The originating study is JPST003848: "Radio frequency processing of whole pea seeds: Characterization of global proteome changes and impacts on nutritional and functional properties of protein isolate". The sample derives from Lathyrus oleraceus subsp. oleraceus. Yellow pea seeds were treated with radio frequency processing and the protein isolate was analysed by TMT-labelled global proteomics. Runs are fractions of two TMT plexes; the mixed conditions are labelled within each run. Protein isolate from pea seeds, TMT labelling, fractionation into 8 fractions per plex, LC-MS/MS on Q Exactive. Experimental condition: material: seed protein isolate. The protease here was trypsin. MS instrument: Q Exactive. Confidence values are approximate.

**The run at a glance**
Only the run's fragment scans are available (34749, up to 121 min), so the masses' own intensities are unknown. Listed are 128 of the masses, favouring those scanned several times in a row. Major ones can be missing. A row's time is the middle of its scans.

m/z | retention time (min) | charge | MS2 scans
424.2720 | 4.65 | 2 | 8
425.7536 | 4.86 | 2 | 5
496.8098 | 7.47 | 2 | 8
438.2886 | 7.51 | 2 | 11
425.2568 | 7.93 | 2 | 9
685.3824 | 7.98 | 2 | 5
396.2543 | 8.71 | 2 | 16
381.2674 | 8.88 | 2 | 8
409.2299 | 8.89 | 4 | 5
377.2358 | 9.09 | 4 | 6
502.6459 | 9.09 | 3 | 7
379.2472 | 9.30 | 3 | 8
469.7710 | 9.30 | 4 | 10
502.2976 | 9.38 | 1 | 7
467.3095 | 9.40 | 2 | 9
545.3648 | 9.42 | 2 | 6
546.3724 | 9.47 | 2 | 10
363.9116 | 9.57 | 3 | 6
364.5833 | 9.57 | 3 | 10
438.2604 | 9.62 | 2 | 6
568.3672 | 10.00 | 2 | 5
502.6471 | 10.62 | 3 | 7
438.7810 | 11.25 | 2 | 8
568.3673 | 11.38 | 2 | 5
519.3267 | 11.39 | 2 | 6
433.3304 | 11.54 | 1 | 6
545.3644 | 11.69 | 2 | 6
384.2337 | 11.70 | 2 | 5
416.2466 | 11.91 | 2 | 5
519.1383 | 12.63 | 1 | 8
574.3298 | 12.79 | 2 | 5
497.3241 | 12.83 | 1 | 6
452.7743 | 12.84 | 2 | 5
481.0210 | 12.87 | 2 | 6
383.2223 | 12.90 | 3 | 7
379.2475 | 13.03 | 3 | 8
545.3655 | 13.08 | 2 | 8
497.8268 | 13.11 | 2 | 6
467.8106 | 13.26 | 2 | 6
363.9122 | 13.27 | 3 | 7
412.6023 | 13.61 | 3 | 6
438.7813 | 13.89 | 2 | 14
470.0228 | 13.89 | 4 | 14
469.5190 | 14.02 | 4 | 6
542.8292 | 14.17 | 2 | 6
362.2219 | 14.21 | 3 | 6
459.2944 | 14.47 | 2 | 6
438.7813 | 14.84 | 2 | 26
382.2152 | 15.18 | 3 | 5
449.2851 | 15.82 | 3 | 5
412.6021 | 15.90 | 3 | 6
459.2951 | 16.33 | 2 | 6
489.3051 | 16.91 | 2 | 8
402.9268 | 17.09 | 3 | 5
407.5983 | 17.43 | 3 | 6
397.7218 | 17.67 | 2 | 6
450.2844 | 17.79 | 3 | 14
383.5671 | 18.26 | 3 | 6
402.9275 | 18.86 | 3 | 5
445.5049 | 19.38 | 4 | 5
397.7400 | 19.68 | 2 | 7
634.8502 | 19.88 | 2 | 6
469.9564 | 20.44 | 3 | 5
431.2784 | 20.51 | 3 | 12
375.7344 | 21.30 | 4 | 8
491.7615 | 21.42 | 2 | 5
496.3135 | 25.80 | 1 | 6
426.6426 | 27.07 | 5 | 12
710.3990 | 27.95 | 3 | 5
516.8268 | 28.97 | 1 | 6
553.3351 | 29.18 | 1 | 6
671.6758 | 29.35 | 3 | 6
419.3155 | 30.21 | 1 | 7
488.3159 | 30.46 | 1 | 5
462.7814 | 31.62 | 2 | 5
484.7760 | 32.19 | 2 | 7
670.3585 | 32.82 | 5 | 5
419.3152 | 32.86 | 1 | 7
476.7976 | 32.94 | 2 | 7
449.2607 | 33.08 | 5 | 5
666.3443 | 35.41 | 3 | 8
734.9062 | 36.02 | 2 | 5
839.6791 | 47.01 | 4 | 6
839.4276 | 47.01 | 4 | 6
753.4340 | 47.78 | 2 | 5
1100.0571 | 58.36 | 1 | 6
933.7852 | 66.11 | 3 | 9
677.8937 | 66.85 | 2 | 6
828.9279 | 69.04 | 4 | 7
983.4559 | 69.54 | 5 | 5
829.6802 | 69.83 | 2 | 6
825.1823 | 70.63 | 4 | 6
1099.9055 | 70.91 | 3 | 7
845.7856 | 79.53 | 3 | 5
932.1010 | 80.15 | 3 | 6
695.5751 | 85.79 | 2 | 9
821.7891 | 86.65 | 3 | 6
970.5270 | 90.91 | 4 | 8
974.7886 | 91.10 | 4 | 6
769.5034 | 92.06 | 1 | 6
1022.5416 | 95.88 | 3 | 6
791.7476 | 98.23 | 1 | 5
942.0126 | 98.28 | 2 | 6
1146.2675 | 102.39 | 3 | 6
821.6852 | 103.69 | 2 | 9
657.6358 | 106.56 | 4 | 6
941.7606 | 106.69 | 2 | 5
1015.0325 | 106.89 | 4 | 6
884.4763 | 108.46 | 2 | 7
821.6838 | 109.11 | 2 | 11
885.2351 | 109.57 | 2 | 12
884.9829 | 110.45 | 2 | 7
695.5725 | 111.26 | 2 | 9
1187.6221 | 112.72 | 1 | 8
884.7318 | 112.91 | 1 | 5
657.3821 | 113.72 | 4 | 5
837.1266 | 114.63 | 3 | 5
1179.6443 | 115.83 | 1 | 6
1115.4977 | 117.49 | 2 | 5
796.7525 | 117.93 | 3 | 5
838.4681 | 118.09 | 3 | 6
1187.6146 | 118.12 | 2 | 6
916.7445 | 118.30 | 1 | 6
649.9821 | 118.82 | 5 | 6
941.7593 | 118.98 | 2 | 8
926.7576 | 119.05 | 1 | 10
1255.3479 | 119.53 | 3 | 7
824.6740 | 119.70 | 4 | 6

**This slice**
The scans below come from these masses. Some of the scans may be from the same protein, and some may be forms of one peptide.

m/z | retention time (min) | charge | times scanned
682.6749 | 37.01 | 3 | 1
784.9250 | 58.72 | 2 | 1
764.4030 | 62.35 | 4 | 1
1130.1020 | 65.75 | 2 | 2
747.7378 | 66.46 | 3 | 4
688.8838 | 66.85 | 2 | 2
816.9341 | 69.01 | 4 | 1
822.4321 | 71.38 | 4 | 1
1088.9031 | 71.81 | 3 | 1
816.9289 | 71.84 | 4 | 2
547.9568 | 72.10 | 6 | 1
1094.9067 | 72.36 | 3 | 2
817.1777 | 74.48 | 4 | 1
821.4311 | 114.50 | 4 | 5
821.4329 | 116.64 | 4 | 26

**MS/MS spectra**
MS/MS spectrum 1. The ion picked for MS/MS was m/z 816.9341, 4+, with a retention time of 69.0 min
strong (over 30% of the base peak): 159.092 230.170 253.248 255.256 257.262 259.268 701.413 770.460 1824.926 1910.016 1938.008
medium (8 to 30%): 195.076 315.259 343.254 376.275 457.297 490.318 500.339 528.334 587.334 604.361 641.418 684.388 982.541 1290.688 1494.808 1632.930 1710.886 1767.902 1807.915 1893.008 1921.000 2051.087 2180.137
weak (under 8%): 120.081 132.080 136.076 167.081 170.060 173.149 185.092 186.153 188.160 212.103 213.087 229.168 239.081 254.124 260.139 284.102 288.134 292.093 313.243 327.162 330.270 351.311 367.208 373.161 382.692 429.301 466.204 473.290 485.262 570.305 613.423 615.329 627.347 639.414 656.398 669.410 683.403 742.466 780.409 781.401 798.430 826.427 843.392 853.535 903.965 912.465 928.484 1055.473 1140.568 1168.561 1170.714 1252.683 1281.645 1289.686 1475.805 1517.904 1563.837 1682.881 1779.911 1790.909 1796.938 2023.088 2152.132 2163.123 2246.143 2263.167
Identified fragments:
mz,ion
376.275,y1 +K(tmt)
490.318,y2 +N
604.361,y3 +N
701.413,y4 +P
343.254,b1 +(tmt)-L
1807.915,b15
1921.000,b16 +L
2163.123,b18 +IE
473.290,y2-17
587.334,y3-17
683.403,y4-18
684.388,y4-17
798.430,y5-17
1682.881,y13-18
2246.143,b19-18
315.259,a1
1779.911,a15
159.092,imm(W)
230.170,cleaved tag
Peptide matches:
1) (tmt)-LDALEPDNRIES(-h2o)EGGLIETWNPNNK(tmt) (very low, 10%)
2) (tmt)-LDALEPDNRIESE(-h2o)GGLIETWNPNNK(tmt) (very low, 5%)
3) (tmt)-LDALEPDNRIE(-h2o)SEGGLIETWNPNNK(tmt) (very low, 5%)
4) (tmt)-LD(-h2o)ALEPDNRIESEGGLIETWNPNNK(tmt) (very low, 5%)
5) none of these (moderate, 75%)

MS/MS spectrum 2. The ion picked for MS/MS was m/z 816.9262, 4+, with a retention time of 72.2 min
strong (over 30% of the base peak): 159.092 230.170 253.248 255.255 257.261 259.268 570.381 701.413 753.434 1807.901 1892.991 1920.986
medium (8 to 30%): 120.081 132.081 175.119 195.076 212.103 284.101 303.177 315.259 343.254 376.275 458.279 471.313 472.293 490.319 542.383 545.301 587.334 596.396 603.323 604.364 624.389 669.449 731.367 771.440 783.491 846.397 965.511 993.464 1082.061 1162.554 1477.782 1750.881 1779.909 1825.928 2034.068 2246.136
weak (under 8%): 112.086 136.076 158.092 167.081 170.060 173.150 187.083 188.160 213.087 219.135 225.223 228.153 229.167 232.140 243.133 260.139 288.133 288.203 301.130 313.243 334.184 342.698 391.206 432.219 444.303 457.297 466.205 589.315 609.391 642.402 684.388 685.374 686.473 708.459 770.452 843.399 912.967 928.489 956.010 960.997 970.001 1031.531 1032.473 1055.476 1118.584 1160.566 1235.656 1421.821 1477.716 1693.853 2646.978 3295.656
Identified fragments: none
Peptide matches: no peptide assigned

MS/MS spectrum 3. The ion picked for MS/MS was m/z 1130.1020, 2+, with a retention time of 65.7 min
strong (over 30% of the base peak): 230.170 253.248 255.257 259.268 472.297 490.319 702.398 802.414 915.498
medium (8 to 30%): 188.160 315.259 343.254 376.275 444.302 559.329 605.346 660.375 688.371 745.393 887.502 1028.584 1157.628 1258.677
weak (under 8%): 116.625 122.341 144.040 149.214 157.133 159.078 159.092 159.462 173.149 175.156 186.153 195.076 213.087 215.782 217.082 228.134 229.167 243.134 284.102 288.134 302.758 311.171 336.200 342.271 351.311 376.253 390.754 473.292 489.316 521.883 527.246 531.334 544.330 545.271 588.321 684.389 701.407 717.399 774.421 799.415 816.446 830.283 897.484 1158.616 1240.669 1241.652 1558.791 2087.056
Identified fragments:
mz,ion
376.275,y1 +K(tmt)
490.319,y2 +N
343.254,b1 +(tmt)-I
472.297,b2 +E
559.329,b3 +S
688.371,b4 +E
745.393,b5 +G
802.414,b6 +G
915.498,b7 +L
1028.584,b8 +I
1157.628,b9 +E
1258.677,b10 +T
1558.791,b12 +WN
473.292,y2-17
684.389,y4-17
897.484,b7-18
1240.669,b10-18
315.259,a1
444.302,a2
531.334,a3
660.375,a4
717.399,a5
774.421,a6
887.502,a7
217.082,ES internal
228.134,GGL internal
243.134,IE internal
288.134,TW internal
159.092,imm(W)
230.170,cleaved tag
Peptide matches:
1) (tmt)-IESEGGLIETWNPNNK(tmt) (very high, 99%)

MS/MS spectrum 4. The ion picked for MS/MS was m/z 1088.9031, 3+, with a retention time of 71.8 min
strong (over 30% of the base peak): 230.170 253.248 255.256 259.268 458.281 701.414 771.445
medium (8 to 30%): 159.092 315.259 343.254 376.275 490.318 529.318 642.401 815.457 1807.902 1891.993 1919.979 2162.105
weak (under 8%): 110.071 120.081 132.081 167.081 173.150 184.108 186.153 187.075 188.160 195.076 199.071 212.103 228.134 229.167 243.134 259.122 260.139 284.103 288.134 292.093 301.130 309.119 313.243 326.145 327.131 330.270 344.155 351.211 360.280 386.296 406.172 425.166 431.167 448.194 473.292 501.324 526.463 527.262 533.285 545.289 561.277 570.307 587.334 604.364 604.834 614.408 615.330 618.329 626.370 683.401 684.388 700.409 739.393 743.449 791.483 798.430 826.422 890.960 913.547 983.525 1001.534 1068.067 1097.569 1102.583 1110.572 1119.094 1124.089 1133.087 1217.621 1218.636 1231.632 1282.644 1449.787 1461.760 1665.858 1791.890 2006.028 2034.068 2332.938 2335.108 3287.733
Identified fragments:
mz,ion
376.275,y1 +K(tmt)
490.318,y2 +N
604.364,y3 +N
701.414,y4 +P
351.211,y4^2
815.457,y5 +N
1001.534,y6 +W
1102.583,y7 +T
1231.632,y8 +E
343.254,b1 +(tmt)-L
458.281,b2 +D
529.318,b3 +A
642.401,b4 +L
771.445,b5 +E
618.329,b9^2
739.393,b11^2 +IE
1807.902,b15
2034.068,b17 +LI
1282.644,b21^2
473.292,y2-17
587.334,y3-17
683.401,y4-18
684.388,y4-17
798.430,y5-17
1218.636,b9-17
315.259,a1
501.324,a3
614.408,a4
743.449,a5
228.134,GGL internal
309.119,PD(-h2o)N internal
326.145,NPN internal
159.092,imm(W)
230.170,cleaved tag
Peptide matches:
1) (tmt)-LDALEPD(-h2o)NRIESEGGLIETWNPNNK(tmt) (low, 40%)
2) (tmt)-LDALEPDNRIE(-h2o)SEGGLIETWNPNNK(tmt) (very low, 15%)
3) none of these (low, 45%)

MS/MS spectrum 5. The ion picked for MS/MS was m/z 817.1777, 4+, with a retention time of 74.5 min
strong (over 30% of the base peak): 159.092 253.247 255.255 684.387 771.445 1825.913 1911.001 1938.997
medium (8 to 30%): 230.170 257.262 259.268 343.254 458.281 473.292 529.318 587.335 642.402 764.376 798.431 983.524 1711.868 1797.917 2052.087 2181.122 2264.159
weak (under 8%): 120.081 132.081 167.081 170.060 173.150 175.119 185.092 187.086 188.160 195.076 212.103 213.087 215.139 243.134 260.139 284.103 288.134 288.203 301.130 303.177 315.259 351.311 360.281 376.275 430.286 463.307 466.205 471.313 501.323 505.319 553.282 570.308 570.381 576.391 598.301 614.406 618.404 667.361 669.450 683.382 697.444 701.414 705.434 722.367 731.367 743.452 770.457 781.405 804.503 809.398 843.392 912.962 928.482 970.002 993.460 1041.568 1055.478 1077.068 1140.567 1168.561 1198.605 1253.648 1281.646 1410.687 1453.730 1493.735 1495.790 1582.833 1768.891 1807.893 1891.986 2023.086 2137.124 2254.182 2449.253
Identified fragments:
mz,ion
376.275,y1 +K(tmt)
473.292,y2 +N(-nh3)
587.335,y3 +N
684.387,y4 +P
798.431,y5 +N
343.254,b1 +(tmt)-L
458.281,b2 +D
529.318,b3 +A
642.402,b4 +L
771.445,b5 +E
983.524,b7 +PD
1495.790,b11
1582.833,b12 +S
1711.868,b13 +E
1768.891,b14 +G
1825.913,b15 +G
1938.997,b16 +L
970.002,b16^2
2052.087,b17 +I
2181.122,b18 +E
570.308,y3-17
667.361,y4-17
781.405,y5-17
1807.893,b15-18
2264.159,b19-18
315.259,a1
430.286,a2
501.323,a3
614.406,a4
743.452,a5
1797.917,a15
1911.001,a16
185.092,PD-28 internal
212.103,NP internal
213.087,PD internal
215.139,LE-28 internal
243.134,LE internal
260.139,TW-28 internal
288.134,TW internal
301.130,WN internal
159.092,imm(W)
230.170,cleaved tag
Peptide matches:
1) (tmt)-LDALEPDNRIESEGGLIETWNPNN(-nh3)K(tmt) (low, 60%)
2) (tmt)-LDALEPDNRIESEGGLIETWNPN(-nh3)NK(tmt) (very low, 15%)
3) none of these (very low, 25%)

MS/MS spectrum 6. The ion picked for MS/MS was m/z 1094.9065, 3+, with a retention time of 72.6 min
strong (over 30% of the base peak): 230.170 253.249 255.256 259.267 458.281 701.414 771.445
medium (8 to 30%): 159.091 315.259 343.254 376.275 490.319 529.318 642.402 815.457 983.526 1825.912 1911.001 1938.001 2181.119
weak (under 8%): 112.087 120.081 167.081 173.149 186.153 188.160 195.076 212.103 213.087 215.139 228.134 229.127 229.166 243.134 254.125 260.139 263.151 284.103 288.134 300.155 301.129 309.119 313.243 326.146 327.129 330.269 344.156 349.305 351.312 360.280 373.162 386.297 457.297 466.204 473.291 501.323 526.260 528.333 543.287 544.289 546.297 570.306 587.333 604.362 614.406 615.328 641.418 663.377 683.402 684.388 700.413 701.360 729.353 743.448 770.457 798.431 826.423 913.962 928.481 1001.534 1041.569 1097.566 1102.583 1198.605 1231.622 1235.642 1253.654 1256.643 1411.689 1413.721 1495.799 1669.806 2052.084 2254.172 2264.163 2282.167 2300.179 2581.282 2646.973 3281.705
Relative to scan 3, this peptide measures about 1023.51 Da heavier. Shared peaks include scan 3's b1, y1 and y2. Moved by the same mass: that scan's b2 to 1495.799 (b11 here), b6 to 1825.912 (b15 here), b8 to 2052.084 (b17 here), b9 to 2181.119 (b18 here), b10 to 2282.167 (b19 here).
Identified fragments:
mz,ion
376.275,y1 +K(tmt)
490.319,y2 +N
604.362,y3 +N
701.414,y4 +P
815.457,y5 +N
1001.534,y6 +W
1102.583,y7 +T
1231.622,y8 +E
2300.179,y18
1256.643,y20^2 +PD
343.254,b1 +(tmt)-L
458.281,b2 +D
529.318,b3 +A
642.402,b4 +L
771.445,b5 +E
983.526,b7 +PD
1097.566,b8 +N
1495.799,b11 +RIE
1825.912,b15
2052.084,b17 +LI
2181.119,b18 +E
2282.167,b19 +T
473.291,y2-17
587.333,y3-17
683.402,y4-18
684.388,y4-17
798.431,y5-17
543.287,y7-17^2
2264.163,b19-18
315.259,a1
501.323,a3
614.406,a4
743.448,a5
2254.172,a19
212.103,NP internal
213.087,PD internal
215.139,LE-28 internal
228.134,GGL internal
243.134,LE internal
260.139,TW-28 internal
288.134,TW internal
300.155,DAL internal
301.129,WN internal
326.146,NPN internal
327.129,PDN internal
112.087,imm(R-17)
159.091,imm(W)
230.170,cleaved tag
Peptide matches:
1) (tmt)-LDALEPDNRIESEGGLIETWNPNNK(tmt) (very high, 99%)

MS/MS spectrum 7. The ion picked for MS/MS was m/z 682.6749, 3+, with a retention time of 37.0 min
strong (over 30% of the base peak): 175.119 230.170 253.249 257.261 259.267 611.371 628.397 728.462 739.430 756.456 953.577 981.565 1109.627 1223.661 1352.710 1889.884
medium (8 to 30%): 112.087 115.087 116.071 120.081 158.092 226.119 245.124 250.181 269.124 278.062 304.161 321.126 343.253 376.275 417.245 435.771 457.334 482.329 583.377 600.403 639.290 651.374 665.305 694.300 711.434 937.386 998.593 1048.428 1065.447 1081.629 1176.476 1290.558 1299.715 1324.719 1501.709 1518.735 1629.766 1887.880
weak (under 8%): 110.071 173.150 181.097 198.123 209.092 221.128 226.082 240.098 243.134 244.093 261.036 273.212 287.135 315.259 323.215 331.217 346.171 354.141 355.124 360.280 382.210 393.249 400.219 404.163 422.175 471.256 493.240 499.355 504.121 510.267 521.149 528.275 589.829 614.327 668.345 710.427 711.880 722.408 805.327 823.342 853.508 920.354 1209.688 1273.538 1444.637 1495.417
Identified fragments:
mz,ion
175.119,y1 +R
304.161,y2 +E
417.245,y3 +L
694.300,y5 +C[+45.9877]Q
823.342,y6 +E
937.386,y7 +N
1065.447,y8 +Q
1290.558,y10 +PQ
343.253,b1 +[+229.1629]-L
499.355,b2 +R
250.181,b2^2
628.397,b3 +E
756.456,b4 +Q
853.508,b5 +P
981.565,b6 +Q
1109.627,b7 +Q
1223.661,b8 +N
1352.710,b9 +E
1501.709,b10 +C[+45.9877]
1629.766,b11 +Q
158.092,y1-17
287.135,y2-17
400.219,y3-17
528.275,y4-17
805.327,y6-18
920.354,y7-17
1176.476,y9-17
1273.538,y10-17
482.329,b2-17
611.371,b3-17
739.430,b4-17
668.345,b9-17^2
315.259,a1
600.403,a3
728.462,a4
953.577,a6
1081.629,a7
1324.719,a9
198.123,QP-28 internal
226.082,NE-18 internal
226.119,QP internal
243.134,LE internal
244.093,NE internal
278.062,C[+45.9877]Q internal
521.149,QNEC[+45.9877] internal
112.087,imm(R-17)
230.170,cleaved tag
Peptide matches:
1) [+229.1629]-LREQPQQNEC[+45.9877]QLER (high, 90%)

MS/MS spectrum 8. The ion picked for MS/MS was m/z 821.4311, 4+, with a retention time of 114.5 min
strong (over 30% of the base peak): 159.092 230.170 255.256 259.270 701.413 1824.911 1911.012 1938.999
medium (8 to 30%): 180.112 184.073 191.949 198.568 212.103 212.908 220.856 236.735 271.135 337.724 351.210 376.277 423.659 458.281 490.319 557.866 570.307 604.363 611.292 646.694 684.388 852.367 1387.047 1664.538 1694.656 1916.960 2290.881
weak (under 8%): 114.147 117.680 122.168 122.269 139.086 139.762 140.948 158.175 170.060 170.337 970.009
Same neutral mass as scan 6, in a different charge state, but 42 min later. Recurring here: that scan's b2, y1, y2, y3 and y4.
Identified fragments:
mz,ion
376.277,y1 +K(tmt)
490.319,y2 +N
604.363,y3 +N
701.413,y4 +P
351.210,y4^2
1916.960,y15
458.281,b2 +(tmt)-LD
1938.999,b16
970.009,b16^2
684.388,y4-17
1911.012,a16
159.092,imm(W)
230.170,cleaved tag
Peptide matches:
1) (tmt)-LDALEPDNRIESEGGLIETWNPNNK(tmt) (high, 90%)

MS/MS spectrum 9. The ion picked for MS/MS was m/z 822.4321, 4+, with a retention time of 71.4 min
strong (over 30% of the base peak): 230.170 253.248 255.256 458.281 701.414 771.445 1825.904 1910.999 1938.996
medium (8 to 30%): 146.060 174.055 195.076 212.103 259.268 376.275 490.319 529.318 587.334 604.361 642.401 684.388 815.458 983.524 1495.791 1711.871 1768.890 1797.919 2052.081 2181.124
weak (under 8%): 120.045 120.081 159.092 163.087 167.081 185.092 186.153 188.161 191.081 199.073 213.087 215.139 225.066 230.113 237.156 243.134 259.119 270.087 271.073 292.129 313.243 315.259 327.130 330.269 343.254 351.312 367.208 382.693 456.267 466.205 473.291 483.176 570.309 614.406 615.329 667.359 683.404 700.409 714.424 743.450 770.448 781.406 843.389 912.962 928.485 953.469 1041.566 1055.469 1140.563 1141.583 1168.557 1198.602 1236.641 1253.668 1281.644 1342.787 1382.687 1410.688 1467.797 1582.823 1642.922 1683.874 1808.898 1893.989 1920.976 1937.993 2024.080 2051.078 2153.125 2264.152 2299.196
Relative to scan 6, the neutral mass is about 4.00 Da heavier. The peaks in common include that scan's b15, b17, b18, y1, y2, y3, y4 and y5.
Identified fragments:
mz,ion
376.275,y1 +K(tmt)
490.319,y2 +N
604.361,y3 +N
701.414,y4 +P
815.458,y5 +N
343.254,b1 +(tmt)-L
458.281,b2 +D
529.318,b3 +A
642.401,b4 +L
771.445,b5 +E
983.524,b7 +PD
1253.668,b9 +NR
1495.791,b11 +IE
1582.823,b12 +S
1711.871,b13 +E
1768.890,b14 +G
1825.904,b15 +G
1938.996,b16 +L
2052.081,b17 +I
2181.124,b18 +E
1141.583,b19^2 +T
473.291,y2-17
587.334,y3-17
683.404,y4-18
684.388,y4-17
1808.898,b15-17
2264.152,b19-18
315.259,a1
614.406,a4
743.450,a5
1467.797,a11
1683.874,a13
1797.919,a15
1910.999,a16
2024.080,a17
2153.125,a18
185.092,PD-28 internal
212.103,NP internal
213.087,PD internal
215.139,LE-28 internal
243.134,LE internal
292.129,TW(kyn) internal
327.130,PDN internal
159.092,imm(W)
230.170,cleaved tag
Peptide matches:
1) (tmt)-LDALEPDNRIESEGGLIETW(kyn)NPNNK(tmt) (high, 90%)

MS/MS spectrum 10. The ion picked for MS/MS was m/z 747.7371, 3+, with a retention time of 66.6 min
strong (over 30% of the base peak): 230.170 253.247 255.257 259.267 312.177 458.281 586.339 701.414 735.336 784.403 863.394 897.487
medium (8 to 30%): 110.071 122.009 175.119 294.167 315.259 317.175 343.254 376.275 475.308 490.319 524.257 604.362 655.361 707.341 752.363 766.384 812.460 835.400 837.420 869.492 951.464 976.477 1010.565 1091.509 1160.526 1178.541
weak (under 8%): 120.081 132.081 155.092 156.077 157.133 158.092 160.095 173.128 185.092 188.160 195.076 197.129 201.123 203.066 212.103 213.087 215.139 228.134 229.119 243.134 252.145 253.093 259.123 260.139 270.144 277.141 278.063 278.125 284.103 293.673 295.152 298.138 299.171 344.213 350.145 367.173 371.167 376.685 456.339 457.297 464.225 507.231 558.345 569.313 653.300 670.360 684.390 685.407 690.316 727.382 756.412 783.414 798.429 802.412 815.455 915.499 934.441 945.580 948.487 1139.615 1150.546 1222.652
Identified fragments: none
Peptide matches: none found

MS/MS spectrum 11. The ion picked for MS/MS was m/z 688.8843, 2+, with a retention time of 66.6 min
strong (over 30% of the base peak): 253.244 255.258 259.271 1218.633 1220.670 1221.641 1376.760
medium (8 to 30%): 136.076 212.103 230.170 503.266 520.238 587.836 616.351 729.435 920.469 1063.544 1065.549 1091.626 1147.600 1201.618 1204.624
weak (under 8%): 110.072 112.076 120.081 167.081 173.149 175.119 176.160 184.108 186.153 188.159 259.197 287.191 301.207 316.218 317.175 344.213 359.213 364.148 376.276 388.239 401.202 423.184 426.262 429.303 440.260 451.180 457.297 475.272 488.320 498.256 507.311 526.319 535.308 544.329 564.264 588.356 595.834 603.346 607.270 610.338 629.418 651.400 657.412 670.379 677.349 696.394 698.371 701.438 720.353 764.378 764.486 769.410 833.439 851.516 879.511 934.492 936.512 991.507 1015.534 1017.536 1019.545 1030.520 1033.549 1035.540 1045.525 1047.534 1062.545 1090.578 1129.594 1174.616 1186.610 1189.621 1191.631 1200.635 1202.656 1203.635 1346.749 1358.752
Identified fragments:
mz,ion
175.119,y1 +R
607.270,y5
720.353,y6 +I
833.439,y7 +I
920.469,y8 +S
1033.549,y9 +L
1090.578,y10 +G
287.191,b1 +(tmt)-G
344.213,b2 +G
457.297,b3 +L
544.329,b4 +S
657.412,b5 +I
1202.656,b10
526.319,b4-18
259.197,a1
316.218,a2
429.303,a3
629.418,a5
1376.760,prec
230.170,cleaved tag
Peptide matches:
1) (tmt)-GGLSIISPPER with a sodium ion in place of a proton (+21.982 Da) (unlocalised) (low, 40%)
2) none of these (low, 60%)

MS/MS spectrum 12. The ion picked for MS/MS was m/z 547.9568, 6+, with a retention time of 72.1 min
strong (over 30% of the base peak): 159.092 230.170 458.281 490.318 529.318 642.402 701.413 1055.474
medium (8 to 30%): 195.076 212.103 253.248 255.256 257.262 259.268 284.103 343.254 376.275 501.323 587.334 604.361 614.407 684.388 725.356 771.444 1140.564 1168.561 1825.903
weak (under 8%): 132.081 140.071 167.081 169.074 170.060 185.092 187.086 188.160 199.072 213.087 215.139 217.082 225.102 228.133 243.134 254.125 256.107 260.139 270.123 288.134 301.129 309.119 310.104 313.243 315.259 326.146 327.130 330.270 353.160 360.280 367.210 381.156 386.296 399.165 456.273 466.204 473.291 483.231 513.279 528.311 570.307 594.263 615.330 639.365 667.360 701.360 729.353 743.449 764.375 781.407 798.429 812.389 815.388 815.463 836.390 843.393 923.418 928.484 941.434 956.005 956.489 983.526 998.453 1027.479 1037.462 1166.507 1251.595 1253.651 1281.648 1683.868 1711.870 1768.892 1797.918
Same neutral mass as scan 6, in a different charge state. Shared peaks include that scan's b5, b7, b15, y1, y2, y3, y4 and y5.
Identified fragments:
mz,ion
376.275,y1 +K(tmt)
490.318,y2 +N
604.361,y3 +N
701.413,y4 +P
815.463,y5 +N
343.254,b1 +(tmt)-L
458.281,b2 +D
529.318,b3 +A
642.402,b4 +L
771.444,b5 +E
983.526,b7 +PD
1711.870,b13
1768.892,b14 +G
1825.903,b15 +G
473.291,y2-17
587.334,y3-17
684.388,y4-17
798.429,y5-17
315.259,a1
501.323,a3
614.407,a4
743.449,a5
1683.868,a13
1797.918,a15
185.092,PD-28 internal
199.072,ES-18 internal
212.103,NP internal
213.087,PD internal
215.139,LE-28 internal
217.082,ES internal
228.133,GGL internal
243.134,LE internal
260.139,TW-28 internal
270.123,TW-18 internal
288.134,TW internal
301.129,WN internal
326.146,NPN internal
327.130,PDN internal
483.231,PDNR internal
513.279,NRIE internal
725.356,PDNRIE internal
159.092,imm(W)
230.170,cleaved tag
Peptide matches:
1) (tmt)-LDALEPDNRIESEGGLIETWNPNNK(tmt) (very high, 99%)

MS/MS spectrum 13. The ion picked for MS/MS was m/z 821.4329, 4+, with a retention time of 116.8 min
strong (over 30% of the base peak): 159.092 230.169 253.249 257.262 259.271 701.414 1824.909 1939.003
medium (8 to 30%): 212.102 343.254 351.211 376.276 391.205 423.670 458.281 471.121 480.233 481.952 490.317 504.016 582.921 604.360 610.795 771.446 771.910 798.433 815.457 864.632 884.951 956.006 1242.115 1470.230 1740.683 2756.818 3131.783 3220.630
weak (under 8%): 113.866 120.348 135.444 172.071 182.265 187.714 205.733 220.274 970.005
The same neutral mass as scan 6, at another charge, but 44 min later. Shared peaks include that scan's b1, b2, b5, y1, y2, y3, y4 and y5.
Identified fragments:
mz,ion
376.276,y1 +K(tmt)
490.317,y2 +N
604.360,y3 +N
701.414,y4 +P
351.211,y4^2
815.457,y5 +N
343.254,b1 +(tmt)-L
458.281,b2 +D
771.446,b5 +ALE
884.951,b14^2
1939.003,b16 +GL
970.005,b16^2
798.433,y5-17
212.102,NP internal
159.092,imm(W)
230.169,cleaved tag
Peptide matches:
1) (tmt)-LDALEPDNRIESEGGLIETWNPNNK(tmt) (high, 90%)

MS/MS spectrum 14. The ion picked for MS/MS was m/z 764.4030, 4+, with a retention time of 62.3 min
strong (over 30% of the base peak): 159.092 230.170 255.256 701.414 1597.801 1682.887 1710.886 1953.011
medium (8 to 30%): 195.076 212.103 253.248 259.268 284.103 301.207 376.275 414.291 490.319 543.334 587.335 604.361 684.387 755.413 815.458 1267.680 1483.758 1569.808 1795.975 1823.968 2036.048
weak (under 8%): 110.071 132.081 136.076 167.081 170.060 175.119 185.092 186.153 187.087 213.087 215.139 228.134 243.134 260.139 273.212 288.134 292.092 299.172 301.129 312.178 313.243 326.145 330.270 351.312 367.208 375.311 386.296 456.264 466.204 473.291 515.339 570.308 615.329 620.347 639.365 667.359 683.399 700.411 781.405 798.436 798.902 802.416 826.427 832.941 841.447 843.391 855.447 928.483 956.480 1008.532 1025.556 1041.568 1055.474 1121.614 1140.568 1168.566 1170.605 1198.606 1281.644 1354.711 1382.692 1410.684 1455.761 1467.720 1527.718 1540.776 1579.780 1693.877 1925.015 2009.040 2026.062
Against scan 8, this peptide measures about 228.11 Da lighter. Shared peaks include that scan's y1, y2, y3 and y4. Shifted by that mass: that scan's b16 to 1710.886 (b14 here).
Identified fragments:
mz,ion
376.275,y1 +K(tmt)
490.319,y2 +N
604.361,y3 +N
701.414,y4 +P
815.458,y5 +N
301.207,b1 +(tmt)-A
414.291,b2 +L
543.334,b3 +E
755.413,b5 +PD
1025.556,b7 +NR
1267.680,b9 +IE
1354.711,b10 +S
1483.758,b11 +E
1540.776,b12 +G
1597.801,b13 +G
1710.886,b14 +L
1823.968,b15 +I
1953.011,b16 +E
473.291,y2-17
587.335,y3-17
683.399,y4-18
684.387,y4-17
798.436,y5-17
1008.532,b7-17
1121.614,b8-17
1579.780,b13-18
2036.048,b17-18
273.212,a1
386.296,a2
515.339,a3
1455.761,a11
1569.808,a13
1682.887,a14
1795.975,a15
1925.015,a16
185.092,PD-28 internal
212.103,NP internal
213.087,PD internal
215.139,LE-28 internal
228.134,GGL internal
243.134,LE internal
260.139,TW-28 internal
288.134,TW internal
301.129,WN internal
326.145,NPN internal
159.092,imm(W)
230.170,cleaved tag
Peptide matches:
1) (tmt)-ALEPDNRIESEGGLIETWNPNNK(tmt) (very high, 99%)

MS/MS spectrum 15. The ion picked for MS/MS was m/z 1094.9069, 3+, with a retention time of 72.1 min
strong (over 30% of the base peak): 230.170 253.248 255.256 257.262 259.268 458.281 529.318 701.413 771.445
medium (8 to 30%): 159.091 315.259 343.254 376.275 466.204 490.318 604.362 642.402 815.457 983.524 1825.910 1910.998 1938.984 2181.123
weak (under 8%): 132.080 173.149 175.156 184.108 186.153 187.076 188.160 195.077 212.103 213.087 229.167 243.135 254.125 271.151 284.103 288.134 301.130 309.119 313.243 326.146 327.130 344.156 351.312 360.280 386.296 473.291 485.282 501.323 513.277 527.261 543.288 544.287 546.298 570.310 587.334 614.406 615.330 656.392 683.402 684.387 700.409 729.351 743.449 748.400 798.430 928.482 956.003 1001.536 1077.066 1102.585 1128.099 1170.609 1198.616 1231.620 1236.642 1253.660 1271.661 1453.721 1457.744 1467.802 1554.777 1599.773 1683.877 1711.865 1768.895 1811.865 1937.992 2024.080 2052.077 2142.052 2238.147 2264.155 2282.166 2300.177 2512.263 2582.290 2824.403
The same precursor as scan 6. The peaks in common include that scan's y2, y3, y4, y5, y6, y7, y8 and y18.
Identified fragments:
mz,ion
376.275,y1 +K(tmt)
490.318,y2 +N
604.362,y3 +N
701.413,y4 +P
815.457,y5 +N
1001.536,y6 +W
1102.585,y7 +T
1231.620,y8 +E
2300.177,y18
2512.263,y20 +PD
343.254,b1 +(tmt)-L
458.281,b2 +D
529.318,b3 +A
642.402,b4 +L
771.445,b5 +E
983.524,b7 +PD
1253.660,b9 +NR
748.400,b11^2 +IE
1711.865,b13 +SE
1768.895,b14 +G
1825.910,b15 +G
1938.984,b16 +L
2052.077,b17 +I
2181.123,b18 +E
2282.166,b19 +T
2582.290,b21 +WN
473.291,y2-17
587.334,y3-17
683.402,y4-18
684.387,y4-17
798.430,y5-17
1236.642,b9-17
2264.155,b19-18
315.259,a1
501.323,a3
614.406,a4
743.449,a5
1683.877,a13
1910.998,a16
2024.080,a17
184.108,NP-28 internal
212.103,NP internal
213.087,PD internal
243.135,LE internal
271.151,NR internal
288.134,TW internal
301.130,WN internal
326.146,NPN internal
327.130,PDN internal
513.277,NRIE internal
159.091,imm(W)
230.170,cleaved tag
Peptide matches:
1) (tmt)-LDALEPDNRIESEGGLIETWNPNNK(tmt) (very high, 99%)

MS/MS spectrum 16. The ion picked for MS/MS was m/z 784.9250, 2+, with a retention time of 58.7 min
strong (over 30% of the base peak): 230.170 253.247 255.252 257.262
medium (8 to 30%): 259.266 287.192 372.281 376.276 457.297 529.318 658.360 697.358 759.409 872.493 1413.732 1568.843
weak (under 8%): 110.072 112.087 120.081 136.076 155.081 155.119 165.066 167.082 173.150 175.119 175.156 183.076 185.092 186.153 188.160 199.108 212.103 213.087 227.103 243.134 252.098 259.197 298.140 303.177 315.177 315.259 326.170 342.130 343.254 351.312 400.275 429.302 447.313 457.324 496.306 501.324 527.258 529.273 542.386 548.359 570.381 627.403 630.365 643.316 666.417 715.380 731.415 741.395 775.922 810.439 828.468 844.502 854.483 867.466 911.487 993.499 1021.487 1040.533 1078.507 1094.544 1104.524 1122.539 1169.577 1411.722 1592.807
Identified fragments:
mz,ion
376.276,y1 +K[+229.1629]
447.313,y2 +A
548.359,y3 +T
697.358,y4 +C[+45.9877]
810.439,y5 +I
911.487,y6 +T
1040.533,y7 +E
1169.577,y8 +E
287.192,b1 +[+229.1629]-G
400.275,b2 +L
529.318,b3 +E
658.360,b4 +E
759.409,b5 +T
872.493,b6 +I
1021.487,b7 +C[+45.9877]
1122.539,b8 +T
429.302,y2-18
741.395,b5-18
854.483,b6-18
1104.524,b8-18
259.197,a1
372.281,a2
501.324,a3
630.365,a4
731.415,a5
844.502,a6
993.499,a7
1094.544,a8
775.922,prec-18^2
1568.843,prec
230.170,cleaved tag
Peptide matches:
1) [+229.1629]-GLEETIC[+45.9877]TAK[+229.1629] (high, 90%)

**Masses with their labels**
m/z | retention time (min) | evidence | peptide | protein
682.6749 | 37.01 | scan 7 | [+229.1629]-LREQPQQNEC[+45.9877]QLER | LEGA
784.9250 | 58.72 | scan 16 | [+229.1629]-GLEETIC[+45.9877]TAK[+229.1629] | a variant or close relative of LEGA
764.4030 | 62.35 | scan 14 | (tmt)-ALEPDNRIESEGGLIETWNPNNK(tmt) | LEGA (or a close relative)
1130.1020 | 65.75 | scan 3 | (tmt)-IESEGGLIETWNPNNK(tmt) | LEGA (or a close relative)
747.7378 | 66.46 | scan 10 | unlabelled | -
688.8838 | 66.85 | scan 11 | (tmt)-GGLSIISPPER plus a sodium ion in place of a proton (+21.982 Da), site not determined (only a guess) | a variant or close relative of LEGA, if the peptide is right
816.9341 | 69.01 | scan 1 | (tmt)-LDALEPDNRIES(-h2o)EGGLIETWNPNNK(tmt) (only a guess) | LEGA, if the peptide is right
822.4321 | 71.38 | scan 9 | (tmt)-LDALEPDNRIESEGGLIETW(kyn)NPNNK(tmt) | LEGA
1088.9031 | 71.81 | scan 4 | (tmt)-LDALEPD(-h2o)NRIESEGGLIETWNPNNK(tmt) (only a guess) | LEGA, if the peptide is right
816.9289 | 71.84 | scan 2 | unlabelled | -
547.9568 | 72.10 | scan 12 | (tmt)-LDALEPDNRIESEGGLIETWNPNNK(tmt) | LEGA
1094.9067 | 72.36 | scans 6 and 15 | (tmt)-LDALEPDNRIESEGGLIETWNPNNK(tmt) | LEGA
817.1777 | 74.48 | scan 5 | (tmt)-LDALEPDNRIESEGGLIETWNPNN(-nh3)K(tmt) (uncertain) | LEGA, if the peptide is right
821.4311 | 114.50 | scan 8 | (tmt)-LDALEPDNRIESEGGLIETWNPNNK(tmt) | LEGA
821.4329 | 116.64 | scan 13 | (tmt)-LDALEPDNRIESEGGLIETWNPNNK(tmt) | LEGA

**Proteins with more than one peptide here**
- Scans 3, 6, 7, 8, 9, 12, 13, 14, 15 and 16: 5 peptides of Legumin A (LEGA, P02857) or of its close relatives. Scans 1, 4, 5 and 11 may belong here too.